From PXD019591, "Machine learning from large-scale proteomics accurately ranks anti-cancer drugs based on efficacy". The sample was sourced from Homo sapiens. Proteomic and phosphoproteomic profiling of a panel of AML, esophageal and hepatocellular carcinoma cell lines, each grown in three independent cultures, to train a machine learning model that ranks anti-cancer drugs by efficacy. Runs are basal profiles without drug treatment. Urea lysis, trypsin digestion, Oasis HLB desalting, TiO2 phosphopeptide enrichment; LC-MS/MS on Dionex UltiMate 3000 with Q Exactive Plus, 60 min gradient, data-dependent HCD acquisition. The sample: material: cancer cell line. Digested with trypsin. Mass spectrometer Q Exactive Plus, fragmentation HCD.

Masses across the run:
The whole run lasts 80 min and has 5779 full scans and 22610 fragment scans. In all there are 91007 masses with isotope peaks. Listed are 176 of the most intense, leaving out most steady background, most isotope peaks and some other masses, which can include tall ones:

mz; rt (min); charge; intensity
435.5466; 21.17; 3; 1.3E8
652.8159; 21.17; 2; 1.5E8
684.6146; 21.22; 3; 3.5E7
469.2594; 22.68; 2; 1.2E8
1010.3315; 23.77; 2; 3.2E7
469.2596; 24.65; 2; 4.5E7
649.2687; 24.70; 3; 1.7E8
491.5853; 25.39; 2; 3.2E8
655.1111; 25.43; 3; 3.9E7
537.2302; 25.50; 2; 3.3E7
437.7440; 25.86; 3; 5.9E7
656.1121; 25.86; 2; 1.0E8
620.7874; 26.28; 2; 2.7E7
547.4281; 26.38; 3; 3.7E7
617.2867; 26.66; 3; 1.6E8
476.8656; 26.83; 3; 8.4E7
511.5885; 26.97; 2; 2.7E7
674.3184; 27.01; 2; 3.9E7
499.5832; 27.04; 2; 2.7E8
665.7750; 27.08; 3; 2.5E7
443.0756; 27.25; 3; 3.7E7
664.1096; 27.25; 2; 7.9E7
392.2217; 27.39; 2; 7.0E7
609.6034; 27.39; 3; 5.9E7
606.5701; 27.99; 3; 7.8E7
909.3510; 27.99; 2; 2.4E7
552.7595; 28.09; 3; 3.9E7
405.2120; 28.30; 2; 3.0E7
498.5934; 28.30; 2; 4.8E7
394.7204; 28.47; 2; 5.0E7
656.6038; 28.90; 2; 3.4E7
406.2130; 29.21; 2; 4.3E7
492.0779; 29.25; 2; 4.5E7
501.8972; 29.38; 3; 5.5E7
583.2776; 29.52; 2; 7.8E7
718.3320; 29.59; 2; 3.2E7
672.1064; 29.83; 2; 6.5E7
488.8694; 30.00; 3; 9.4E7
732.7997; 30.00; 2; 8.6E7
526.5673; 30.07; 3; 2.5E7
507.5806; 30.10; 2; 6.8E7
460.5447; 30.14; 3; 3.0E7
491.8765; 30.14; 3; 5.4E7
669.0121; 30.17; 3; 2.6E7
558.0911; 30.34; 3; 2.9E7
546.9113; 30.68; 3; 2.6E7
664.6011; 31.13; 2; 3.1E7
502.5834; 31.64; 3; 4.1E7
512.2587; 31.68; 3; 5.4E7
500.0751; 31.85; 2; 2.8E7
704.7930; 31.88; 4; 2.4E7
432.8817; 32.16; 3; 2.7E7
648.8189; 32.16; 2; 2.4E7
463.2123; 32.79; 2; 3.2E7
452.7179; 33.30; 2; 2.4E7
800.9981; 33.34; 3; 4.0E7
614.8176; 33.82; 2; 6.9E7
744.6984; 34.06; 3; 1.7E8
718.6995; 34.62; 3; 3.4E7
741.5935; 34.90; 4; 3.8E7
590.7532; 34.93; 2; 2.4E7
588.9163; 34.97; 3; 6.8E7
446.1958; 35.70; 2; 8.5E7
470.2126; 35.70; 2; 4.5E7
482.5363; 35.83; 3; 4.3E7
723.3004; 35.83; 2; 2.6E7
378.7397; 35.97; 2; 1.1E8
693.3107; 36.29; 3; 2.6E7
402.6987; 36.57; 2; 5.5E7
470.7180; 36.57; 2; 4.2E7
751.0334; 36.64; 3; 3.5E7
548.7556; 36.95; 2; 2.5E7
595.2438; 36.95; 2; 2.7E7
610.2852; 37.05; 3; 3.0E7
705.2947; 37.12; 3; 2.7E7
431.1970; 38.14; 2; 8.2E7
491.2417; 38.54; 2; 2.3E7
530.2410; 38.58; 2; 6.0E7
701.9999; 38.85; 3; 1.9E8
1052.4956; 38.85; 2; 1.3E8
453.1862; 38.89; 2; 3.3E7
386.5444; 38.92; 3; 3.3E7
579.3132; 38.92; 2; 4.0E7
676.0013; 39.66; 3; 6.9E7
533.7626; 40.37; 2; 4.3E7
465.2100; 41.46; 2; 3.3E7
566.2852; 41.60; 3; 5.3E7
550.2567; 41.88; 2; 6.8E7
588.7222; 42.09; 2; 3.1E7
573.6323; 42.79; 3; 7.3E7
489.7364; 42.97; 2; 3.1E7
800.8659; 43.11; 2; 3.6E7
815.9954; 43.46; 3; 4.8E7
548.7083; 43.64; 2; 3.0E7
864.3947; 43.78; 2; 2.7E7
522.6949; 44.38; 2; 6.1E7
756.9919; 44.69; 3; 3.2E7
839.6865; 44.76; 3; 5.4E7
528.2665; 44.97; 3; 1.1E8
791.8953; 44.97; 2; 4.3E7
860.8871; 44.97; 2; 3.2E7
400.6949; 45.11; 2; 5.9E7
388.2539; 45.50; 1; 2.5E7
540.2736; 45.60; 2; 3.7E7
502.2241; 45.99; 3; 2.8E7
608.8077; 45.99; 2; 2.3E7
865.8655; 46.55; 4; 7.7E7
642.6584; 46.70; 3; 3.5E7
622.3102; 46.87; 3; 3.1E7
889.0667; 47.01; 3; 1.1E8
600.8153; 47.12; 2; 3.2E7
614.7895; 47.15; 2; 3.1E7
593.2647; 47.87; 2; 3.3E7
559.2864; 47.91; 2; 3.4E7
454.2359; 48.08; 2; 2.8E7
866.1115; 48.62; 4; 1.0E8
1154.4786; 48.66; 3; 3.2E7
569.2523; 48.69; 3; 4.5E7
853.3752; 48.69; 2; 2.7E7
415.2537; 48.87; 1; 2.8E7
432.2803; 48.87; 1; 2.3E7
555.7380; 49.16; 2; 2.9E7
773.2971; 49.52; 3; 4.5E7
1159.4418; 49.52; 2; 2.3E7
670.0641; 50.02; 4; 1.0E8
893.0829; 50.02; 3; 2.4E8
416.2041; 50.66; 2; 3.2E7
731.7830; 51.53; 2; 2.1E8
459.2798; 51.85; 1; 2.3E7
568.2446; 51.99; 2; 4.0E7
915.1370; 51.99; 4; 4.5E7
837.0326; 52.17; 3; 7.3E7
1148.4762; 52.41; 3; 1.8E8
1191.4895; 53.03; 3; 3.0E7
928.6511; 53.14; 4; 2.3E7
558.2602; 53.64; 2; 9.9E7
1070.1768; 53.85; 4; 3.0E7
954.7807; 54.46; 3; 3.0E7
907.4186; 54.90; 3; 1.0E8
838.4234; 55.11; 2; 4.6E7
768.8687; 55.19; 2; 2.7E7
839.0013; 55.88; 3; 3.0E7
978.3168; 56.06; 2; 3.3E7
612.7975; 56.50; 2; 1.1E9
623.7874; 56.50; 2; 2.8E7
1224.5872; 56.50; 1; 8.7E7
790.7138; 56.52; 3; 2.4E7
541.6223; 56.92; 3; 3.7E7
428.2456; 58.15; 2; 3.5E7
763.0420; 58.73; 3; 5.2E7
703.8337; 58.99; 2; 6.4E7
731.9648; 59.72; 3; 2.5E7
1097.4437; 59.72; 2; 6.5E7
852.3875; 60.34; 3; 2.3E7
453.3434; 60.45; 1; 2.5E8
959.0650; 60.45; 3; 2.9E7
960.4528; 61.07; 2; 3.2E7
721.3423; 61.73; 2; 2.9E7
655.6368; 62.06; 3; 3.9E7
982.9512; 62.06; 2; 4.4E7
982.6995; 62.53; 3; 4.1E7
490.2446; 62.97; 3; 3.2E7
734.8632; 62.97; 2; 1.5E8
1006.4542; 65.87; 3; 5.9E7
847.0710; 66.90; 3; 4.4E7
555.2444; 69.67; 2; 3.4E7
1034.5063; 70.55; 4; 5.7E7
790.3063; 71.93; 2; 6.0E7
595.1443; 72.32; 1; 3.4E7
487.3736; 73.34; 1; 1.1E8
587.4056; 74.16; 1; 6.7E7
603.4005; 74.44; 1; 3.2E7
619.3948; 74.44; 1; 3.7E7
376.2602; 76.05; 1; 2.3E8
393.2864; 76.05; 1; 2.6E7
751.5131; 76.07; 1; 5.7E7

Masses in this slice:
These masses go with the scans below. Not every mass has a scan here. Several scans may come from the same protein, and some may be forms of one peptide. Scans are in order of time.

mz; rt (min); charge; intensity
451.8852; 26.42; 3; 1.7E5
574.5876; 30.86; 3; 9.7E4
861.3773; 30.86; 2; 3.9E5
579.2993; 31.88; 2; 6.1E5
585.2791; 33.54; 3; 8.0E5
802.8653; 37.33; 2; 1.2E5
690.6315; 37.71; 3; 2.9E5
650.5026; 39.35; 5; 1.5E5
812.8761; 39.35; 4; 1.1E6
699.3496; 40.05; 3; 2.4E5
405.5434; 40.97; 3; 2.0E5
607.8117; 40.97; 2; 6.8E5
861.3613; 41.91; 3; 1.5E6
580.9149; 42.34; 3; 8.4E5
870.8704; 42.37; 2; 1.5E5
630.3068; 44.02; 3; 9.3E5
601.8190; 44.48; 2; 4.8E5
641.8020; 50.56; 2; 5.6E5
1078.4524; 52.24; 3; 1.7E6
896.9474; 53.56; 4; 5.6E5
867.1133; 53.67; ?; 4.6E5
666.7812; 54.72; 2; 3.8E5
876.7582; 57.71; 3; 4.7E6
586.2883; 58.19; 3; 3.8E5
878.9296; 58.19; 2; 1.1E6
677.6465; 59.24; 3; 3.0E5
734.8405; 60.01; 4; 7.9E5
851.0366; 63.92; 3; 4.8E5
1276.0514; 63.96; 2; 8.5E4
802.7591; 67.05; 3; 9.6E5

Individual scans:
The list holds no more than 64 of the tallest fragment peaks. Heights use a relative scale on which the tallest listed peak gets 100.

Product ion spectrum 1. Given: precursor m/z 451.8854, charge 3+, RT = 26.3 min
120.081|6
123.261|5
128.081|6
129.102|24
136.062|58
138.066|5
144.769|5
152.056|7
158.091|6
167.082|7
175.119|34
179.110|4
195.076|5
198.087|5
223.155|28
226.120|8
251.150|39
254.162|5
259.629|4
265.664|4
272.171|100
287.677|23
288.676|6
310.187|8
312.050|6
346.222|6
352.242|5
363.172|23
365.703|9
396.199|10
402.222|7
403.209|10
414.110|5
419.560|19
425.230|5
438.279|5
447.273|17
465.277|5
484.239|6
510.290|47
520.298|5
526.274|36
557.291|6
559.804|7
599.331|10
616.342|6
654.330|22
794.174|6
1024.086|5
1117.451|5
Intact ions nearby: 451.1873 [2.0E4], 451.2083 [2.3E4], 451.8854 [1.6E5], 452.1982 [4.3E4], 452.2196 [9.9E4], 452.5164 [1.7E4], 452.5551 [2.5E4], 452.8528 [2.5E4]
Sequence: HLLTHQGQS(ph)PR (confident)
From: Zinc finger protein 641 (ZNF641, Q96N77)
Peak labels: 175.119 [y1] | 272.171 [y2] | 251.150 [b2] | 465.277 [b4] | 365.703 [b6^2] | 158.091 [y1-17] | 254.162 [y2-18] | 526.274 [y5-98] | 654.330 [y6-98] | 396.199 [y7-98^2] | 559.804 [y10-98^2] | 346.222 [b3-18] | 447.273 [b4-18] | 223.155 [a2]

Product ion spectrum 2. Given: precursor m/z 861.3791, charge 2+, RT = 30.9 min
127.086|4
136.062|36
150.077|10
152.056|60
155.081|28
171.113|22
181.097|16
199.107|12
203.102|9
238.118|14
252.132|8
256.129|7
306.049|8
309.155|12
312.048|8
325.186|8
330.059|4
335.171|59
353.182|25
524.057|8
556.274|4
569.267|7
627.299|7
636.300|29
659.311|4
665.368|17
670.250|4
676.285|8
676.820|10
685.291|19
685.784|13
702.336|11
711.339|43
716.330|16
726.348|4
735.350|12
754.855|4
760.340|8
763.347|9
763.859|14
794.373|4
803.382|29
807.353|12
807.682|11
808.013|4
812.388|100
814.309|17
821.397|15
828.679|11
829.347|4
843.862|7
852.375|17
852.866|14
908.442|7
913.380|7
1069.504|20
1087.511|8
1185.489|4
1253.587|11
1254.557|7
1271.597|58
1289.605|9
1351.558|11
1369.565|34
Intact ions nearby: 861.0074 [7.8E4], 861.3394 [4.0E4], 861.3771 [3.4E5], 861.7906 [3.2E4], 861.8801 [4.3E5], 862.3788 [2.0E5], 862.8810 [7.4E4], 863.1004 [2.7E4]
Sequence: PGPTPSGTNVGSSGRS(ph)PS (probable)
From: Protein transport protein Sec61 subunit beta (SEC61B, P60468)
Peak labels: 203.102 [y2] | 670.250 [y6] | 814.309 [y8] | 913.380 [y9] | 1185.489 [y12] | 1369.565 [y14] | 685.291 [y14^2] | 155.081 [b2] | 252.132 [b3] | 353.182 [b4] | 908.442 [b10] | 676.820 [b15^2] | 760.340 [b16^2] | 659.311 [y7-98] | 716.330 [y8-98] | 1087.511 [y12-98] | 1271.597 [y14-98] | 1351.558 [y14-18] | 636.300 [y14-98^2] | 676.285 [y14-18^2] | 735.350 [y16-98^2] | 763.859 [y17-98^2] | 335.171 [b4-18] | 711.339 [b16-98^2] | 127.086 [a2] | 325.186 [a4] | 812.388 [prec-98^2] | 852.375 [prec-18^2] | 852.866 [prec-17^2] | 171.113 [int(PT-28)] | 181.097 [int(PT-18)] | 199.107 [int(PT)] | 238.118 [int(GPT-18)] | 256.129 [int(GPT)] | 556.274 [int(PSGTNV)]

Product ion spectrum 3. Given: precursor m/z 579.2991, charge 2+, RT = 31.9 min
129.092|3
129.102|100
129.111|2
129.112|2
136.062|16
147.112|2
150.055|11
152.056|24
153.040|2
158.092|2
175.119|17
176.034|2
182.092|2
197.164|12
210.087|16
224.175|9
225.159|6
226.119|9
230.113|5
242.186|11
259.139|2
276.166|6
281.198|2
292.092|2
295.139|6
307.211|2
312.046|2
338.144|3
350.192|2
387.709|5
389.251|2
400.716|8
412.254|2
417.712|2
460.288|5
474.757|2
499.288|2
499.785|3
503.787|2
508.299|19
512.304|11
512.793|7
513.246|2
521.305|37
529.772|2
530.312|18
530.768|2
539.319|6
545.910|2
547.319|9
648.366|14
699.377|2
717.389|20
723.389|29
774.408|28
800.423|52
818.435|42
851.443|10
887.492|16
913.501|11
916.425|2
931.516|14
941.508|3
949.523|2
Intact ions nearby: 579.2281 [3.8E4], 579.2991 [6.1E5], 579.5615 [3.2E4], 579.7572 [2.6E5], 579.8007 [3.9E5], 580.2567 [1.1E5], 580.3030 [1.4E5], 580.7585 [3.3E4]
Sequence: KLTS(ph)TSAITR (probable)
From: Phosphofurin acidic cluster sorting protein 1 (PACS1, Q6VY07)
Peak labels: 175.119 [y1] | 276.166 [y2] | 389.251 [y3] | 460.288 [y4] | 547.319 [y5] | 648.366 [y6] | 242.186 [b2] | 158.092 [y1-17] | 259.139 [y2-17] | 717.389 [y7-98] | 818.435 [y8-98] | 931.516 [y9-98] | 224.175 [b2-18] | 225.159 [b2-17] | 412.254 [b4-98] | 530.312 [prec-98^2] | 129.112 [imm(R)]

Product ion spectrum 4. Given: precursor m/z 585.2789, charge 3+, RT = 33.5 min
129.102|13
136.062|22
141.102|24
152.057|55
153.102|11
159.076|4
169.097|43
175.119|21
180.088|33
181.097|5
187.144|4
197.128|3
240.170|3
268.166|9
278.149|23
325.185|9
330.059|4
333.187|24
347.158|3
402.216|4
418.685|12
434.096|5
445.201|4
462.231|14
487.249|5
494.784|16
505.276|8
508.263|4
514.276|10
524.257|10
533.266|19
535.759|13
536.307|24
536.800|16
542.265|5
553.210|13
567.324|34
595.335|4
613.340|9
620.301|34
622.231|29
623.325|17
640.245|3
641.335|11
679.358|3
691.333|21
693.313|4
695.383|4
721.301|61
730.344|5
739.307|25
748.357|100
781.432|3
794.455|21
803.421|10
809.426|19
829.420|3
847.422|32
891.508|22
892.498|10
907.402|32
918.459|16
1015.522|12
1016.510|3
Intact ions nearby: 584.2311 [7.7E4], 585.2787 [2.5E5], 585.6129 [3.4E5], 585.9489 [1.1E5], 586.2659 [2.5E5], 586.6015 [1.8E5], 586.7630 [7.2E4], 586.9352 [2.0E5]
Sequence: RAS(ph)SASVPAVGASAEGTR (possible); alternatively RASS(ph)ASVPAVGASAEGTR (possible)
Too few site-determining ions to place the modification firmly.
From: Pantothenate kinase 2, mitochondrial (PANK2, Q9BZ23)
Peak labels (best match): 175.119 [y1] | 333.187 [y3] | 462.231 [y4] | 533.266 [y5] | 620.301 [y6] | 691.333 [y7] | 748.357 [y8] | 847.422 [y9] | 918.459 [y10] | 1015.522 [y11] | 508.263 [y11^2] | 553.210 [b5] | 640.245 [b6] | 739.307 [b7] | 418.685 [b8^2] | 907.402 [b9] | 445.201 [y4-17] | 730.344 [y8-18] | 829.420 [y9-18] | 542.265 [b6-98] | 622.231 [b6-18] | 641.335 [b7-98] | 721.301 [b7-18] | 809.426 [b9-98] | 141.102 [int(PA-28)] | 159.076 [int(SA)] | 169.097 [int(PA)] | 197.128 [int(VP)] | 268.166 [int(VPA)] | 325.185 [int(PAVG)]

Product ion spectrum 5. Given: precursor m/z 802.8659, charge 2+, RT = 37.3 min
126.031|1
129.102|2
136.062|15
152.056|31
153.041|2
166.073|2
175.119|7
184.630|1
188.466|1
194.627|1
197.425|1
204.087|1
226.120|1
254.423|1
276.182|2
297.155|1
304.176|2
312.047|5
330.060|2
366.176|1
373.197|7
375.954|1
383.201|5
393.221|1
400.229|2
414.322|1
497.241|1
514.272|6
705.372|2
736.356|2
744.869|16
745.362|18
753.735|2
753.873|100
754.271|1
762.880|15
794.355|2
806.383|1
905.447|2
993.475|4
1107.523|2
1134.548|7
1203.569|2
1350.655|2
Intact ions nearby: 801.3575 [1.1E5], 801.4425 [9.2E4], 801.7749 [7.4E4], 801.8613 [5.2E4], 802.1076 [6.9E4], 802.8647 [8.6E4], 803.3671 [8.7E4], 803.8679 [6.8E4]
Sequence: RFS(ph)GTAVYENPQR (confident)
From: Zinc finger protein 518A (ZNF518A, Q6AHZ1)
Peak labels: 175.119 [y1] | 400.229 [y3] | 514.272 [y4] | 806.383 [y6] | 905.447 [y7] | 1134.548 [y10] | 304.176 [b2] | 383.201 [y3-17] | 497.241 [y4-17] | 1203.569 [y11-98] | 1350.655 [y12-98] | 373.197 [b3-98] | 993.475 [b9-98] | 1107.523 [b10-98] | 276.182 [a2] | 753.873 [prec-98^2] | 794.355 [prec-17^2] | 226.120 [int(PQ)]

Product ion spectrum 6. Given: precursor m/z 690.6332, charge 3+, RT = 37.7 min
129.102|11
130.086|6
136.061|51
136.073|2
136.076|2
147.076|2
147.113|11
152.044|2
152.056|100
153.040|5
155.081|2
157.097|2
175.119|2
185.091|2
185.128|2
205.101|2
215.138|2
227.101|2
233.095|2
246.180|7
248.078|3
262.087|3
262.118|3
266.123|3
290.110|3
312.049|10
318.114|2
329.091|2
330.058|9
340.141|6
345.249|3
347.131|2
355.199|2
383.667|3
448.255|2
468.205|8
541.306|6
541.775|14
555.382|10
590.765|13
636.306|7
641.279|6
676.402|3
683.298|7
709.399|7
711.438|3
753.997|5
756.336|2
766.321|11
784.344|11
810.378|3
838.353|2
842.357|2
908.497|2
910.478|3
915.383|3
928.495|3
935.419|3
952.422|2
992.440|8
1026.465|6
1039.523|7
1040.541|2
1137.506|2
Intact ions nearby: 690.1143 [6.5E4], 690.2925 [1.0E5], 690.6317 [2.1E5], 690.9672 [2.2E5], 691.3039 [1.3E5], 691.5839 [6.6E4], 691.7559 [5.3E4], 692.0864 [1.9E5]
Sequence: AMHQSQTMEGC(cam)SS(ph)PIVVK (likely); alternatively AMHQSQTMEGC(cam)S(ph)SPIVVK (unlikely)
Too few site-determining ions to place the modification firmly.
From: CUGBP Elav-like family member 2 (CELF2, O95319)
Peak labels (best match): 147.113 [y1] | 246.180 [y2] | 345.249 [y3] | 555.382 [y5] | 1026.465 [y9] | 340.141 [b3] | 468.205 [b4] | 683.298 [b6] | 784.344 [b7] | 915.383 [b8] | 129.102 [y1-18] | 130.086 [y1-17] | 711.438 [y7-98] | 952.422 [y8-17] | 928.495 [y9-98] | 1137.506 [y10-18] | 766.321 [b7-18] | 383.667 [b7-18^2]

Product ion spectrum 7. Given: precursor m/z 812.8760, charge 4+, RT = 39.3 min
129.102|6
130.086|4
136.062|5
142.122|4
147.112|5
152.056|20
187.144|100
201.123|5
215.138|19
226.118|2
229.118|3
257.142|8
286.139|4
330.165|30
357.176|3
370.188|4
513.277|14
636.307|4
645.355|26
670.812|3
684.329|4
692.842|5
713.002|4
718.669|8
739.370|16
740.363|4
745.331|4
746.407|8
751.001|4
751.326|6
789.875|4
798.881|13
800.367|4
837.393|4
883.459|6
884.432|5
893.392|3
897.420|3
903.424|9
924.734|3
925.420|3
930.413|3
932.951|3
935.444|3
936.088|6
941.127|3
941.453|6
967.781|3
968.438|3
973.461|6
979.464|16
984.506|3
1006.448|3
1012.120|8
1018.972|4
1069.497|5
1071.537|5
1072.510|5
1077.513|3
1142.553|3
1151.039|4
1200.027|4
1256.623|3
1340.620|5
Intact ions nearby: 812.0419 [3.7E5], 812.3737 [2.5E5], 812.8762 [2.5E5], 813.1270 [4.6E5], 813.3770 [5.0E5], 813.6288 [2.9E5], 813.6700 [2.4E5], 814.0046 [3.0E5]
Sequence: TIDLGAAAHYTGDKAS(ph)PDQNASTHTPQSSVK (confident)
From: Clathrin interactor 1 (CLINT1, Q14677)
Peak labels: 147.112 [y1] | 645.355 [y6] | 746.407 [y7] | 883.459 [y8] | 984.506 [y9] | 1071.537 [y10] | 1256.623 [y12] | 692.842 [y13^2] | 798.881 [y15^2] | 1200.027 [y22^2] | 893.392 [y25^3] | 936.088 [y27^3] | 1012.120 [y29^3] | 215.138 [b2] | 330.165 [b3] | 129.102 [y1-18] | 130.086 [y1-17] | 684.329 [y13-17^2] | 789.875 [y15-18^2] | 932.951 [y18-98^2] | 1069.497 [y21-98^2] | 1151.039 [y22-98^2] | 187.144 [a2] | 201.123 [int(ID-28)] | 226.118 [int(PQ)] | 229.118 [int(ID)] | 286.139 [int(DLG)] | 357.176 [int(DLGA)]

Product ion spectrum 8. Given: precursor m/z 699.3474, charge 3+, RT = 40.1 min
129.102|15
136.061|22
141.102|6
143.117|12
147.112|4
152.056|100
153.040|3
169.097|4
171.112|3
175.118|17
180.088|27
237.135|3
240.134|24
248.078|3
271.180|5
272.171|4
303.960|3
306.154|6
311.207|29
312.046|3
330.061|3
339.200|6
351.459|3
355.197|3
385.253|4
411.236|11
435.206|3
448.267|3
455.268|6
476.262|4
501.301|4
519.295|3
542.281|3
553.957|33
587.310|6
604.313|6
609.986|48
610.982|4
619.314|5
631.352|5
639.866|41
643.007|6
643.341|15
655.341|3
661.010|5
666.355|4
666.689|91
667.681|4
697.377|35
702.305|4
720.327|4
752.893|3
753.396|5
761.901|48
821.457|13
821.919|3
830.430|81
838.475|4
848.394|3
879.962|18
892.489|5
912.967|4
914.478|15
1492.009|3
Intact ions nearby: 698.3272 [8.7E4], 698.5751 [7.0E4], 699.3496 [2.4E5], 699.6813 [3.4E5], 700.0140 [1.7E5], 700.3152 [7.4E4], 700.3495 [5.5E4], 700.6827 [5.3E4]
Sequence: AVS(ph)VHEDQLQAPAERPLR (confident)
From: Capping protein, Arp2/3 and myosin-I linker protein 2 (CARMIL2, Q6F5E8)
Peak labels: 175.118 [y1] | 385.253 [y3] | 271.180 [y4^2] | 455.268 [y8^2] | 519.295 [y9^2] | 639.866 [y11^2] | 697.377 [y12^2] | 761.901 [y13^2] | 830.430 [y14^2] | 879.962 [y15^2] | 171.112 [b2] | 821.457 [y7-17] | 411.236 [y7-17^2] | 892.489 [y8-17] | 631.352 [y11-17^2] | 752.893 [y13-18^2] | 753.396 [y13-17^2] | 821.919 [y14-17^2] | 914.478 [y16-98^2] | 240.134 [b3-98] | 339.200 [b4-98] | 476.262 [b5-98] | 720.327 [b7-98] | 848.394 [b8-98] | 143.117 [a2] | 666.689 [prec-98^3] | 141.102 [int(AP-28)] | 169.097 [int(AP)] | 237.135 [int(VH)]

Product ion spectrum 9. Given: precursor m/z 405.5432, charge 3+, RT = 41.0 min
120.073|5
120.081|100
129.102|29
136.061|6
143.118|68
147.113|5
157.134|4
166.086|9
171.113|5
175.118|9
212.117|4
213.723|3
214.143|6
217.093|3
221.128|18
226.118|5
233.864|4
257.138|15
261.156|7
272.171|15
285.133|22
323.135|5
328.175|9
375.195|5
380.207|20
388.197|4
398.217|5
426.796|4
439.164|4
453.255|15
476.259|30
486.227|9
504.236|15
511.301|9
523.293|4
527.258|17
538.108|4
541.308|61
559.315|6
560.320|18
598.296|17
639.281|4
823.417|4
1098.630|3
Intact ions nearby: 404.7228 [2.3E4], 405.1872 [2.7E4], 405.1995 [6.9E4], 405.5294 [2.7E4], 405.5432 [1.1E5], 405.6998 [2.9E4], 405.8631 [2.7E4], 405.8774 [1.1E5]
Sequence: HFLEAIENNK (confident)
From: Zinc finger CCCH domain-containing protein 15 (ZC3H15, Q8WU90)
Peak labels: 147.113 [y1] | 261.156 [y2] | 375.195 [y3] | 504.236 [y4] | 285.133 [b2] | 398.217 [b3] | 527.258 [b4] | 598.296 [b5] | 129.102 [y1-18] | 486.227 [y4-18] | 380.207 [b3-18] | 257.138 [a2] | 120.081 [imm(F)]

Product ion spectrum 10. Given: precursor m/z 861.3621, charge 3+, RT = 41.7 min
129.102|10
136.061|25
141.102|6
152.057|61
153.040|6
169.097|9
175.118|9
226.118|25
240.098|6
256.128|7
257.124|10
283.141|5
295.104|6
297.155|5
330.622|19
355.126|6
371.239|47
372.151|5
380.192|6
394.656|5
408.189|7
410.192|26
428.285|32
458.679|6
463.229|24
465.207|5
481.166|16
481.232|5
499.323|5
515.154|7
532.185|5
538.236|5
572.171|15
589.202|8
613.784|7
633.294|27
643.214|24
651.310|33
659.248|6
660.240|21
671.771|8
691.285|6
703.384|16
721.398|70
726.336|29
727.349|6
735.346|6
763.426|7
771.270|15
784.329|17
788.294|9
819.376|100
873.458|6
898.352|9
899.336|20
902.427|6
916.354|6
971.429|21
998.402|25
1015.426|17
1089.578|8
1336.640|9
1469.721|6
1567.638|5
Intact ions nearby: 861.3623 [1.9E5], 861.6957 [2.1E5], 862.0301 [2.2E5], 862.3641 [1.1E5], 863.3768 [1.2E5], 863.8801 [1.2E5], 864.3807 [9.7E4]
Sequence: QENC(cam)GAQQVPAGPGT(ph)STPPSS(ph)PVR (unlikely); alternatively QENC(cam)GAQQVPAGPGTST(ph)PPSS(ph)PVR (unlikely); alternatively QENC(cam)GAQQVPAGPGTS(ph)TPPSS(ph)PVR (unlikely)
Too few site-determining ions to place the modification firmly.
From: tRNA-dihydrouridine(47) synthase [NAD(P)(+)]-like (DUS3L, Q96G46)
Peak labels (best match): 175.118 [y1] | 371.239 [y3] | 538.236 [y4] | 819.376 [y7] | 410.192 [y7^2] | 671.771 [y12^2] | 1567.638 [y15] | 784.329 [y15^2] | 372.151 [b3] | 532.185 [b4] | 589.202 [b5] | 660.240 [b6] | 788.294 [b7] | 916.354 [b8] | 1015.426 [b9] | 721.398 [y7-98] | 691.285 [y13-18^2] | 735.346 [y15-98^2] | 240.098 [b2-18] | 355.126 [b3-17] | 515.154 [b4-17] | 572.171 [b5-17] | 643.214 [b6-17] | 771.270 [b7-17] | 898.352 [b8-18] | 899.336 [b8-17] | 998.402 [b9-17] | 141.102 [int(PA-28)] | 169.097 [int(PA)] | 226.118 [int(PAG)] | 257.124 [int(QQ)] | 283.141 [int(AGPG)] | 380.192 [int(PAGPG)]

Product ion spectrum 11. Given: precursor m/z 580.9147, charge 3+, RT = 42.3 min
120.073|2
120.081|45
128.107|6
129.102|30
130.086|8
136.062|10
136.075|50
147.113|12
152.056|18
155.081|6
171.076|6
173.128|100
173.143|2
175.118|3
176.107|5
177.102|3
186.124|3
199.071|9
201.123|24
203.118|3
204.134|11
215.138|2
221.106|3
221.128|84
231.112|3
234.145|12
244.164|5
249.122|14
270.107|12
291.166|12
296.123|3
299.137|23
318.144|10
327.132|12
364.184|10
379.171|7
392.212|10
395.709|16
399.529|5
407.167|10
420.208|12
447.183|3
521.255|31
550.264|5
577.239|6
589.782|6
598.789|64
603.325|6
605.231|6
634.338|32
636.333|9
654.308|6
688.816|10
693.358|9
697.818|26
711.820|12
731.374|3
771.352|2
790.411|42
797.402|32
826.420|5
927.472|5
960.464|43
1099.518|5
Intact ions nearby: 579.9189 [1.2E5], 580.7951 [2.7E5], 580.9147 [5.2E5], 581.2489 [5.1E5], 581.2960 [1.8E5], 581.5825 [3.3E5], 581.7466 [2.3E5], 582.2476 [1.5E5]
Sequence: TFS(ph)EPGDHPGMLTSGK (confident)
From: Uridine-cytidine kinase 1 (UCK1, Q9HA47)
Peak labels: 147.113 [y1] | 204.134 [y2] | 291.166 [y3] | 392.212 [y4] | 636.333 [y6] | 693.358 [y7] | 790.411 [y8] | 395.709 [y8^2] | 927.472 [y9] | 1099.518 [y11] | 550.264 [y11^2] | 598.789 [y12^2] | 249.122 [b2] | 129.102 [y1-18] | 130.086 [y1-17] | 186.124 [y2-18] | 589.782 [y12-18^2] | 654.308 [y13-18^2] | 697.818 [y14-98^2] | 771.352 [y15-98^2] | 231.112 [b2-18] | 318.144 [b3-98] | 447.183 [b4-98] | 221.128 [a2] | 155.081 [int(PG)] | 215.138 [int(LT)] | 270.107 [int(PGD)] | 407.167 [int(PGDH)] | 120.081 [imm(F)]

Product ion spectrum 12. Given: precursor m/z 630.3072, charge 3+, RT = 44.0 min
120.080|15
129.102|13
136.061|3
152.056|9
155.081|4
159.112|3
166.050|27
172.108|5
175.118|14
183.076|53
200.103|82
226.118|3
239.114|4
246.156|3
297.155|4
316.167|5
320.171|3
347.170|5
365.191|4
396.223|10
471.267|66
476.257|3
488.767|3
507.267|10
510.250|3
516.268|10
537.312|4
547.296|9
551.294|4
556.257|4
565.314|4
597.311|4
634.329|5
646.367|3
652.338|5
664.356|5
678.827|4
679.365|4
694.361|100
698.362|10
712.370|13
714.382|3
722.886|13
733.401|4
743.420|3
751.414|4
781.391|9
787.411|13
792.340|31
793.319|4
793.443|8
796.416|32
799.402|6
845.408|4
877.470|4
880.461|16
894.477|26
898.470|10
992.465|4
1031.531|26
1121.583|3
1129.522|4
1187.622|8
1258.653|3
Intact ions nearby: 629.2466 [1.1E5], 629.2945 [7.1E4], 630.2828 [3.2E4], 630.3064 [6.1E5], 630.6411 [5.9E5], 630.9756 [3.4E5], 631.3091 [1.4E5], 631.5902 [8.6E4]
Sequence: AQFSVAGVHTVPGS(ph)PQAR (confident)
From: Tensin-1 (TNS1, Q9HBL0)
Peak labels: 175.118 [y1] | 246.156 [y2] | 471.267 [y4] | 792.340 [y7] | 992.465 [y9] | 1129.522 [y10] | 678.827 [y13^2] | 845.408 [y16^2] | 200.103 [b2] | 347.170 [b3] | 597.311 [y6-98] | 694.361 [y7-98] | 894.477 [y9-98] | 1031.531 [y10-98] | 516.268 [y10-98^2] | 556.257 [y10-18^2] | 1187.622 [y12-98] | 1258.653 [y13-98] | 679.365 [y14-98^2] | 722.886 [y15-98^2] | 796.416 [y16-98^2] | 183.076 [b2-17] | 172.108 [a2] | 155.081 [int(PG)] | 226.118 [int(PQ)] | 239.114 [int(HT)] | 297.155 [int(PQA)] | 365.191 [int(AGVH)] | 120.080 [imm(F)]

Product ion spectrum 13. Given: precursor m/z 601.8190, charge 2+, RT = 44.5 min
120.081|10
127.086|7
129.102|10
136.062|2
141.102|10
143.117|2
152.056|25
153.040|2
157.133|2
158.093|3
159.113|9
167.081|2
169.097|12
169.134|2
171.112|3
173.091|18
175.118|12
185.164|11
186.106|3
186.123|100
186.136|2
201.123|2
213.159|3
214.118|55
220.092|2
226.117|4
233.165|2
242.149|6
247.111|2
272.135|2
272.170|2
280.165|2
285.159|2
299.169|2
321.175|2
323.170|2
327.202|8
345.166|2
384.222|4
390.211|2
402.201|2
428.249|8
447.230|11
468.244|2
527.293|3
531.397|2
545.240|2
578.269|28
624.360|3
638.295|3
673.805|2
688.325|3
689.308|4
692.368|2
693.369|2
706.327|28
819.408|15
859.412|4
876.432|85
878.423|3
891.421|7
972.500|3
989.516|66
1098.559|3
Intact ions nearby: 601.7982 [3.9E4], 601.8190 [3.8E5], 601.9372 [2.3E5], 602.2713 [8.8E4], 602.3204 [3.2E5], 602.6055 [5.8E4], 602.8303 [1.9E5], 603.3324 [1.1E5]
Sequence: NVIGLQMGTNR (confident)
From: Transgelin-2 (TAGLN2, P37802)
Peak labels: 175.118 [y1] | 390.211 [y3] | 447.230 [y4] | 578.269 [y5] | 706.327 [y6] | 819.408 [y7] | 876.432 [y8] | 989.516 [y9] | 214.118 [b2] | 327.202 [b3] | 384.222 [b4] | 158.093 [y1-17] | 272.135 [y2-17] | 689.308 [y6-17] | 859.412 [y8-17] | 186.123 [a2] | 143.117 [int(IG-28)] | 171.112 [int(IG)] | 185.164 [int(VI-28)] | 213.159 [int(VI)] | 242.149 [int(LQ)] | 299.169 [int(GLQ)]

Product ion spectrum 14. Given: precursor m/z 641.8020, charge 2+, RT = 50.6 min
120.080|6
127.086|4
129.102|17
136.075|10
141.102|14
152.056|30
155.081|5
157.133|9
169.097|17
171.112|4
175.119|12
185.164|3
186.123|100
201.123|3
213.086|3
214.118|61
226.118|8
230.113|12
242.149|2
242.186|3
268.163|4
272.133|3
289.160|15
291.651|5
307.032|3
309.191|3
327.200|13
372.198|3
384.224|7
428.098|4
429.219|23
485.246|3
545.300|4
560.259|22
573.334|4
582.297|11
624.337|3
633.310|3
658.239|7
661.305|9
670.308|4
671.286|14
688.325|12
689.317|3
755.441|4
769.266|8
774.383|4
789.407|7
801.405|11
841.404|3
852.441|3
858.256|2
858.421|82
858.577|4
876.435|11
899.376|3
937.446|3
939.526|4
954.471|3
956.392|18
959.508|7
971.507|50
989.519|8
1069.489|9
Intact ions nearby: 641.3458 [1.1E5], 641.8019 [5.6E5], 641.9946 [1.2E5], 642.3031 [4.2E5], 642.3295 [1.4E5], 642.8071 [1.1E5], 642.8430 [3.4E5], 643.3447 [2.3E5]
Compared with scan 13, this peptide measures about 79.97 Da heavier. Shared peaks include that scan's b2, b3, b4 and y1. Shifted by that mass: that scan's y5 to 658.239, y7 to 899.376, y8 to 956.392, y9 to 1069.489.
Sequence: NVIGLQMGT(ph)NR (confident)
From: Transgelin-2 (TAGLN2, P37802)
Peak labels: 175.119 [y1] | 289.160 [y2] | 658.239 [y5] | 899.376 [y7] | 956.392 [y8] | 1069.489 [y9] | 214.118 [b2] | 327.200 [b3] | 384.224 [b4] | 272.133 [y2-17] | 372.198 [y3-98] | 429.219 [y4-98] | 560.259 [y5-98] | 688.325 [y6-98] | 769.266 [y6-17] | 801.405 [y7-98] | 858.421 [y8-98] | 971.507 [y9-98] | 309.191 [b3-18] | 186.123 [a2] | 171.112 [int(IG)] | 242.149 [int(LQ)]

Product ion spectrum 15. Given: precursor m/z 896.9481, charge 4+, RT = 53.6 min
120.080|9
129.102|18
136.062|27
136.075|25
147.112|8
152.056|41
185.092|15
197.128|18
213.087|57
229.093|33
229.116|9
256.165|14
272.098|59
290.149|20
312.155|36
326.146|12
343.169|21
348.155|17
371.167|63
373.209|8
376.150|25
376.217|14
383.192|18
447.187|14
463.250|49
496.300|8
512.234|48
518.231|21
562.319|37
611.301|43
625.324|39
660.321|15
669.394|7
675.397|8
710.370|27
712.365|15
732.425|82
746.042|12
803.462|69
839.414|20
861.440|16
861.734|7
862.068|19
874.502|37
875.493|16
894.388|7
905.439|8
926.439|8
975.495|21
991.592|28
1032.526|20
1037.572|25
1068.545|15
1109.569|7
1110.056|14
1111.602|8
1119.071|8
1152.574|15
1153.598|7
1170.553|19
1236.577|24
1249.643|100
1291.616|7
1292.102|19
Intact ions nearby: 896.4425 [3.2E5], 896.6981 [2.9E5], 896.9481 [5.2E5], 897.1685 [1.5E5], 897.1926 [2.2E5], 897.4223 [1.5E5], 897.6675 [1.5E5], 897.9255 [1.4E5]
Sequence: T(ph)LDAEVVEKPAKEETVVENATPDYAAGLVSTQK isolated at M+2 (probable)
From: Negative elongation factor A (NELFA, Q9H3P2)
Peak labels: 147.112 [y1] | 376.217 [y3] | 463.250 [y4] | 562.319 [y5] | 675.397 [y6] | 732.425 [y7] | 803.462 [y8] | 874.502 [y9] | 1037.572 [y10] | 1249.643 [y12] | 625.324 [y12^2] | 129.102 [y1-18] | 197.128 [b2-98] | 312.155 [b3-98] | 383.192 [b4-98] | 512.234 [b5-98] | 611.301 [b6-98] | 710.370 [b7-98] | 839.414 [b8-98] | 975.495 [b18-98^2] | 1032.526 [b19-98^2] | 185.092 [int(PD-28)] | 213.087 [int(PD)] | 229.116 [int(LD)] | 376.150 [int(PDY)] | 447.187 [int(PDYA)] | 136.075 [imm(Y)]

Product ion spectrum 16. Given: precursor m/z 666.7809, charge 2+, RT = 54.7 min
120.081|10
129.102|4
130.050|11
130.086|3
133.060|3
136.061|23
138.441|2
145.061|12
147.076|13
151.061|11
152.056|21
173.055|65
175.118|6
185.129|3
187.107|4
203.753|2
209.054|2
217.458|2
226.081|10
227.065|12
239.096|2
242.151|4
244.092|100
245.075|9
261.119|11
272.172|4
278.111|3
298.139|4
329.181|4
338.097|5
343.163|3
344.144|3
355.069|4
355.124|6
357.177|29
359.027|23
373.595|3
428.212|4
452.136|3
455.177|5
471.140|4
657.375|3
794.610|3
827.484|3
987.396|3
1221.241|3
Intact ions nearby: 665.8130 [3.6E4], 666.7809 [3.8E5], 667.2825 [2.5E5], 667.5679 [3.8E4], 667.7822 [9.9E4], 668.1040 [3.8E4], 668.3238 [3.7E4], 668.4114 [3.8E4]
Sequence: (carb)-EALQDVEDENQ (probable)
From: 14-3-3 protein epsilon (YWHAE, P62258)
Peak labels: 147.076 [y1] | 261.119 [y2] | 173.055 [b1] | 244.092 [b2] | 357.177 [b3] | 130.050 [y1-17] | 226.081 [b2-18] | 145.061 [a1] | 329.181 [a3] | 185.129 [int(AL)] | 227.065 [int(ED-18)] | 242.151 [int(LQ)] | 245.075 [int(ED)] | 343.163 [int(QDV)] | 344.144 [int(DVE)] | 428.212 [int(ALQD)]

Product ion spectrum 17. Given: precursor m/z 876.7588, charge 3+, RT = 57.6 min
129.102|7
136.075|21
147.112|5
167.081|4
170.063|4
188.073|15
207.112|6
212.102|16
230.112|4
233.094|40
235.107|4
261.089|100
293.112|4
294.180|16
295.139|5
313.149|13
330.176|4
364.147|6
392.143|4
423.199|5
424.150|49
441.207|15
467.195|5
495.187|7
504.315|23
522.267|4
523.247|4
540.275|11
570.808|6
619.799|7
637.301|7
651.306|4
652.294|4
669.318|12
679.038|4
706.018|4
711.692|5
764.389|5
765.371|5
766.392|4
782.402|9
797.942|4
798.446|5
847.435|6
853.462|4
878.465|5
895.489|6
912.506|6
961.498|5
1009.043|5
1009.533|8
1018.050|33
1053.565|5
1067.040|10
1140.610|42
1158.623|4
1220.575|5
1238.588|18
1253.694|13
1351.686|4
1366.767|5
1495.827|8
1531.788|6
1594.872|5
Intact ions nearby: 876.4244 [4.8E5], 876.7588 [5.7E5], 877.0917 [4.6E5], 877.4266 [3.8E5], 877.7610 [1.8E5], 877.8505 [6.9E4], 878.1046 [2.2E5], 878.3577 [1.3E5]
Sequence: QSPSQANGC(cam)SDHRPIDILEM(ox)LSR isolated at M+1 (unlikely); alternatively QQRTHNIENAHVC(cam)SEC(cam)GKAFLK isolated at M+1 (unlikely); alternatively QSPSQAN(deam)GC(cam)SDHRPIDILEM(ox)LSR (unlikely)
From: mRNA-decapping enzyme 1A (DCP1A, Q9NPI6), if the peptide is right
Peak labels (best match): 522.267 [y4] | 651.306 [y5] | 764.389 [y6] | 1495.827 [y12] | 313.149 [b3] | 295.139 [b3-18]

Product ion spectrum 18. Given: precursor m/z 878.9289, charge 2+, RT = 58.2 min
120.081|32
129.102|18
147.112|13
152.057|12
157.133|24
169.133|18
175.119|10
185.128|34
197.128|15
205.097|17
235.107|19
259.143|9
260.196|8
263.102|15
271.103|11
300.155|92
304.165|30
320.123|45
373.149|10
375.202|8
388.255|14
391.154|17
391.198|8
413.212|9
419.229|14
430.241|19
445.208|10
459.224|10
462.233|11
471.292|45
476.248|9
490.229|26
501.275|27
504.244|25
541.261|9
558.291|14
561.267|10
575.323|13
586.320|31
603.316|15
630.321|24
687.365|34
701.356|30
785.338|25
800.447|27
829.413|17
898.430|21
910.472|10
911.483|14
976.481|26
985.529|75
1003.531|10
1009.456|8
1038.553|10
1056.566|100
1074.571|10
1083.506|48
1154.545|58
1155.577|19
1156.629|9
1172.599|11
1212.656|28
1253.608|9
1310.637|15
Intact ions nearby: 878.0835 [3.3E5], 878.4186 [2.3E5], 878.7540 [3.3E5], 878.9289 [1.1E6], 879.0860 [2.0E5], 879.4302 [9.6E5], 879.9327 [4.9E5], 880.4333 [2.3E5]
Sequence: LADFGVAGQLTDT(ph)QIK (confident)
From: Serine/threonine-protein kinase 26 (STK26, Q9P289) (or a close relative)
Peak labels: 147.112 [y1] | 260.196 [y2] | 388.255 [y3] | 785.338 [y6] | 898.430 [y7] | 1083.506 [y9] | 1154.545 [y10] | 1253.608 [y11] | 1310.637 [y12] | 185.128 [b2] | 300.155 [b3] | 504.244 [b5] | 603.316 [b6] | 129.102 [y1-18] | 471.292 [y4-98] | 586.320 [y5-98] | 687.365 [y6-98] | 800.447 [y7-98] | 1009.456 [y8-17] | 985.529 [y9-98] | 1056.566 [y10-98] | 1212.656 [y12-98] | 157.133 [a2] | 476.248 [a5] | 205.097 [int(FG)] | 235.107 [int(DF-28)] | 263.102 [int(DF)] | 304.165 [int(FGV)] | 320.123 [int(DFG)] | 375.202 [int(FGVA)] | 120.081 [imm(F)]

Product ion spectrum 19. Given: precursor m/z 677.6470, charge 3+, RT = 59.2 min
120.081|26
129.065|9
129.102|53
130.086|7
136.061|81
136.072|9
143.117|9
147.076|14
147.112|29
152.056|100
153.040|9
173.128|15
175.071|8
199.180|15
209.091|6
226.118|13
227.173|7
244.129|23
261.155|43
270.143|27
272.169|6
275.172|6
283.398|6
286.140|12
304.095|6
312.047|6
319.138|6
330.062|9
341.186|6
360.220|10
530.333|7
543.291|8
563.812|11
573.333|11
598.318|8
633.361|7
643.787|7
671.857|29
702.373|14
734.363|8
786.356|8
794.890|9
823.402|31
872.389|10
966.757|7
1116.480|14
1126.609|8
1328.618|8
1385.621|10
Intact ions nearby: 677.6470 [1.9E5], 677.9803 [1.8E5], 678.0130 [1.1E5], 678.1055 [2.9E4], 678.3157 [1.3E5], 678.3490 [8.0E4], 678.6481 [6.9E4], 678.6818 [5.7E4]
Sequence: SSLGDMFS(ph)PIRDDAVVNK (confident)
From: Protein NEDD1 (NEDD1, Q8NHV4)
Peak labels: 147.112 [y1] | 261.155 [y2] | 360.220 [y3] | 530.333 [y5] | 1126.609 [y10] | 563.812 [y10^2] | 786.356 [y13^2] | 872.389 [y15^2] | 175.071 [b2] | 129.102 [y1-18] | 130.086 [y1-17] | 244.129 [y2-17] | 598.318 [y11-98^2] | 671.857 [y12-98^2] | 794.890 [y14-98^2] | 823.402 [y15-98^2] | 270.143 [b3-18] | 147.076 [a2] | 286.140 [int(LGD)] | 304.095 [int(GDM)] | 120.081 [imm(F)]

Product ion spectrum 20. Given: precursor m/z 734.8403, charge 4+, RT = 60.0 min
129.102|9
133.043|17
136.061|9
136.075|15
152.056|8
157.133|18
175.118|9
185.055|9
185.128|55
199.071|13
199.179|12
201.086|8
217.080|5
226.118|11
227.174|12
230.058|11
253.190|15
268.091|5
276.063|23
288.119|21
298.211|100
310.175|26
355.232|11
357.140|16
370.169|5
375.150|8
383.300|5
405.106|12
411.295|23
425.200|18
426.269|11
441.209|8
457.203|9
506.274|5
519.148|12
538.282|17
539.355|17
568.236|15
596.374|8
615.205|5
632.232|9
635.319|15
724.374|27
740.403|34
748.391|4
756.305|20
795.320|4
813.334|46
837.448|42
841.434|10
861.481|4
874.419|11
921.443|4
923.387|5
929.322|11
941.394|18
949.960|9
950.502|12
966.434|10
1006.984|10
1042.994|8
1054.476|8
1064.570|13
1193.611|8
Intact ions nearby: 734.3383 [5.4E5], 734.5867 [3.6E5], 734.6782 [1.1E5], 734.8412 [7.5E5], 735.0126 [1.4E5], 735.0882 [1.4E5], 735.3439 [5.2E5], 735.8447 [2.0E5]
Sequence: DKQS(ph)PSQANGC(cam)SDHRPIDILEMLSR isolated at M+2 (likely); alternatively DKQSPS(ph)QANGC(cam)SDHRPIDILEMLSR isolated at M+2 (unlikely)
Too few site-determining ions to place the modification firmly.
From: mRNA-decapping enzyme 1A (DCP1A, Q9NPI6)
Peak labels (best match): 175.118 [y1] | 506.274 [y4] | 635.319 [y5] | 748.391 [y6] | 861.481 [y7] | 740.403 [y12^2] | 841.434 [y14^2] | 921.443 [y15^2] | 949.960 [y16^2] | 1006.984 [y17^2] | 226.118 [b2-18] | 441.209 [b4-98] | 133.043 [imm(C(cam))]

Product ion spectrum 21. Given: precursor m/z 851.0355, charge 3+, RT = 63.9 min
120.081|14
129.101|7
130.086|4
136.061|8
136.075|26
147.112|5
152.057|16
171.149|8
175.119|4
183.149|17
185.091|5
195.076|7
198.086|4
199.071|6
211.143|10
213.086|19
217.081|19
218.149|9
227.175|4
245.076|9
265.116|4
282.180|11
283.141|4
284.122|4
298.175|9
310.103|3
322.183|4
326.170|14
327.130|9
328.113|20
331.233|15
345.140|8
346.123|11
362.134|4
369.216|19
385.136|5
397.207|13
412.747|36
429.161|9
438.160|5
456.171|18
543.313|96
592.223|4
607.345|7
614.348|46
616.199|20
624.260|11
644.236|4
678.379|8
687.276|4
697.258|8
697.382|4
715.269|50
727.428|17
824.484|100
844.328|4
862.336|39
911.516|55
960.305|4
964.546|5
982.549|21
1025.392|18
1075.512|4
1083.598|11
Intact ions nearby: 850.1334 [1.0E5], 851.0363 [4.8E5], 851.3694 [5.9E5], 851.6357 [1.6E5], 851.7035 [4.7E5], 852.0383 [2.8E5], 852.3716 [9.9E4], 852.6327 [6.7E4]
Sequence: AGS(ph)EEC(cam)VFYTDETASPLAPDLAK (confident)
From: Protein MTSS 2 (MTSS2, Q765P7)
Peak labels: 147.112 [y1] | 218.149 [y2] | 331.233 [y3] | 543.313 [y5] | 614.348 [y6] | 727.428 [y7] | 824.484 [y8] | 412.747 [y8^2] | 911.516 [y9] | 982.549 [y10] | 1083.598 [y11] | 960.305 [b8] | 129.101 [y1-18] | 130.086 [y1-17] | 964.546 [y10-18] | 198.086 [b3-98] | 327.130 [b4-98] | 456.171 [b5-98] | 616.199 [b6-98] | 715.269 [b7-98] | 862.336 [b8-98] | 1025.392 [b9-98] | 183.149 [int(PL-28)] | 185.091 [int(SP)] | 199.071 [int(TD-18)] | 211.143 [int(PL)] | 213.086 [int(PD)] | 217.081 [int(TD)] | 245.076 [int(DE)] | 265.116 [int(YT)] | 282.180 [int(PLA)] | 284.122 [int(APD)] | 298.175 [int(SPL)] | 326.170 [int(PDL)] | 328.113 [int(TDE-18)] | 346.123 [int(TDE)] | 397.207 [int(LAPD)] | 607.345 [int(PLAPDL)] | 120.081 [imm(F)] | 136.075 [imm(Y)]

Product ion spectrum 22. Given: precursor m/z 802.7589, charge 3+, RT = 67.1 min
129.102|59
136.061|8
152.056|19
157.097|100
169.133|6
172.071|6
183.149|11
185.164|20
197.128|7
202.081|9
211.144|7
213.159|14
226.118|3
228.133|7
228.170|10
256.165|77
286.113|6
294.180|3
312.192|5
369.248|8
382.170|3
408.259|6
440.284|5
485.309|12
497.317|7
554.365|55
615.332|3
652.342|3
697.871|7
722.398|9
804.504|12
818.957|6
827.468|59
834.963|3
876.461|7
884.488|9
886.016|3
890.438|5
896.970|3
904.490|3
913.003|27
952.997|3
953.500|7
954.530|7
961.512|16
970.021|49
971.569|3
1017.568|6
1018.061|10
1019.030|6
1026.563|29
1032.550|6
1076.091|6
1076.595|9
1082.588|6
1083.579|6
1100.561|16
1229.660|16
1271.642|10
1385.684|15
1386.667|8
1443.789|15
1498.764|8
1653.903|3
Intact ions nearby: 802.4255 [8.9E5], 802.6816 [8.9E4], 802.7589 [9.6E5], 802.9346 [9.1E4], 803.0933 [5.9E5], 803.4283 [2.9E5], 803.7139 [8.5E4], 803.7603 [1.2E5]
Sequence: unidentified

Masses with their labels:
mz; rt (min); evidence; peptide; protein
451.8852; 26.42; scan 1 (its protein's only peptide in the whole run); HLLTHQGQS(ph)PR; ZNF641 (rests on one peptide)
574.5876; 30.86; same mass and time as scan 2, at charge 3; PGPTPSGTNVGSSGRS(ph)PS; SEC61B
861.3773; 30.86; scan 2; PGPTPSGTNVGSSGRS(ph)PS; SEC61B
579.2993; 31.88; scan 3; KLTS(ph)TSAITR; PACS1
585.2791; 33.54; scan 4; RAS(ph)SASVPAVGASAEGTR (site uncertain); PANK2
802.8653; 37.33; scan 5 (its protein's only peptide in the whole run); RFS(ph)GTAVYENPQR; ZNF518A (rests on one peptide)
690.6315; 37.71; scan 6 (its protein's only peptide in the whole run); AMHQSQTMEGC(cam)SS(ph)PIVVK (site uncertain); CELF2 (rests on one peptide)
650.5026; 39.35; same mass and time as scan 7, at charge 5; TIDLGAAAHYTGDKAS(ph)PDQNASTHTPQSSVK; CLINT1
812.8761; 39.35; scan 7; TIDLGAAAHYTGDKAS(ph)PDQNASTHTPQSSVK; CLINT1
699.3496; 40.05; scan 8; AVS(ph)VHEDQLQAPAERPLR; CARMIL2
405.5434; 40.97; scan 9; HFLEAIENNK; ZC3H15
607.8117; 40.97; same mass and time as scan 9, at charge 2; HFLEAIENNK; ZC3H15
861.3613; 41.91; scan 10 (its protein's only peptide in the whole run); QENC(cam)GAQQVPAGPGT(ph)STPPSS(ph)PVR (site uncertain); DUS3L (rests on one peptide)
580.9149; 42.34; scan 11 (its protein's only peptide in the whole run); TFS(ph)EPGDHPGMLTSGK; UCK1 (rests on one peptide)
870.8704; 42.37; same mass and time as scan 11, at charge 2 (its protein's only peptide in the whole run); TFS(ph)EPGDHPGMLTSGK; UCK1 (rests on one peptide)
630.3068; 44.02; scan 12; AQFSVAGVHTVPGS(ph)PQAR; TNS1
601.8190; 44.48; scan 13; NVIGLQMGTNR; TAGLN2
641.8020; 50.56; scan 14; NVIGLQMGT(ph)NR; TAGLN2
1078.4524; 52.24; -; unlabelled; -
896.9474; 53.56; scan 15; T(ph)LDAEVVEKPAKEETVVENATPDYAAGLVSTQK isolated at M+2; NELFA
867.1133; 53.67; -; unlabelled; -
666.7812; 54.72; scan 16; (carb)-EALQDVEDENQ; YWHAE
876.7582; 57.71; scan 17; QSPSQANGC(cam)SDHRPIDILEM(ox)LSR isolated at M+1 (only a guess); DCP1A, if the peptide is right
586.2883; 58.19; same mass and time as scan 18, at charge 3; LADFGVAGQLTDT(ph)QIK; STK26 (or a close relative)
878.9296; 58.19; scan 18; LADFGVAGQLTDT(ph)QIK; STK26 (or a close relative)
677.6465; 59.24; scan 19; SSLGDMFS(ph)PIRDDAVVNK; NEDD1
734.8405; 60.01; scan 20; DKQS(ph)PSQANGC(cam)SDHRPIDILEMLSR isolated at M+2 (site uncertain); DCP1A
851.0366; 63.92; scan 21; AGS(ph)EEC(cam)VFYTDETASPLAPDLAK; MTSS2
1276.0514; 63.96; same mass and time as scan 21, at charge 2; AGS(ph)EEC(cam)VFYTDETASPLAPDLAK; MTSS2
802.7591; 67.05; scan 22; unlabelled; -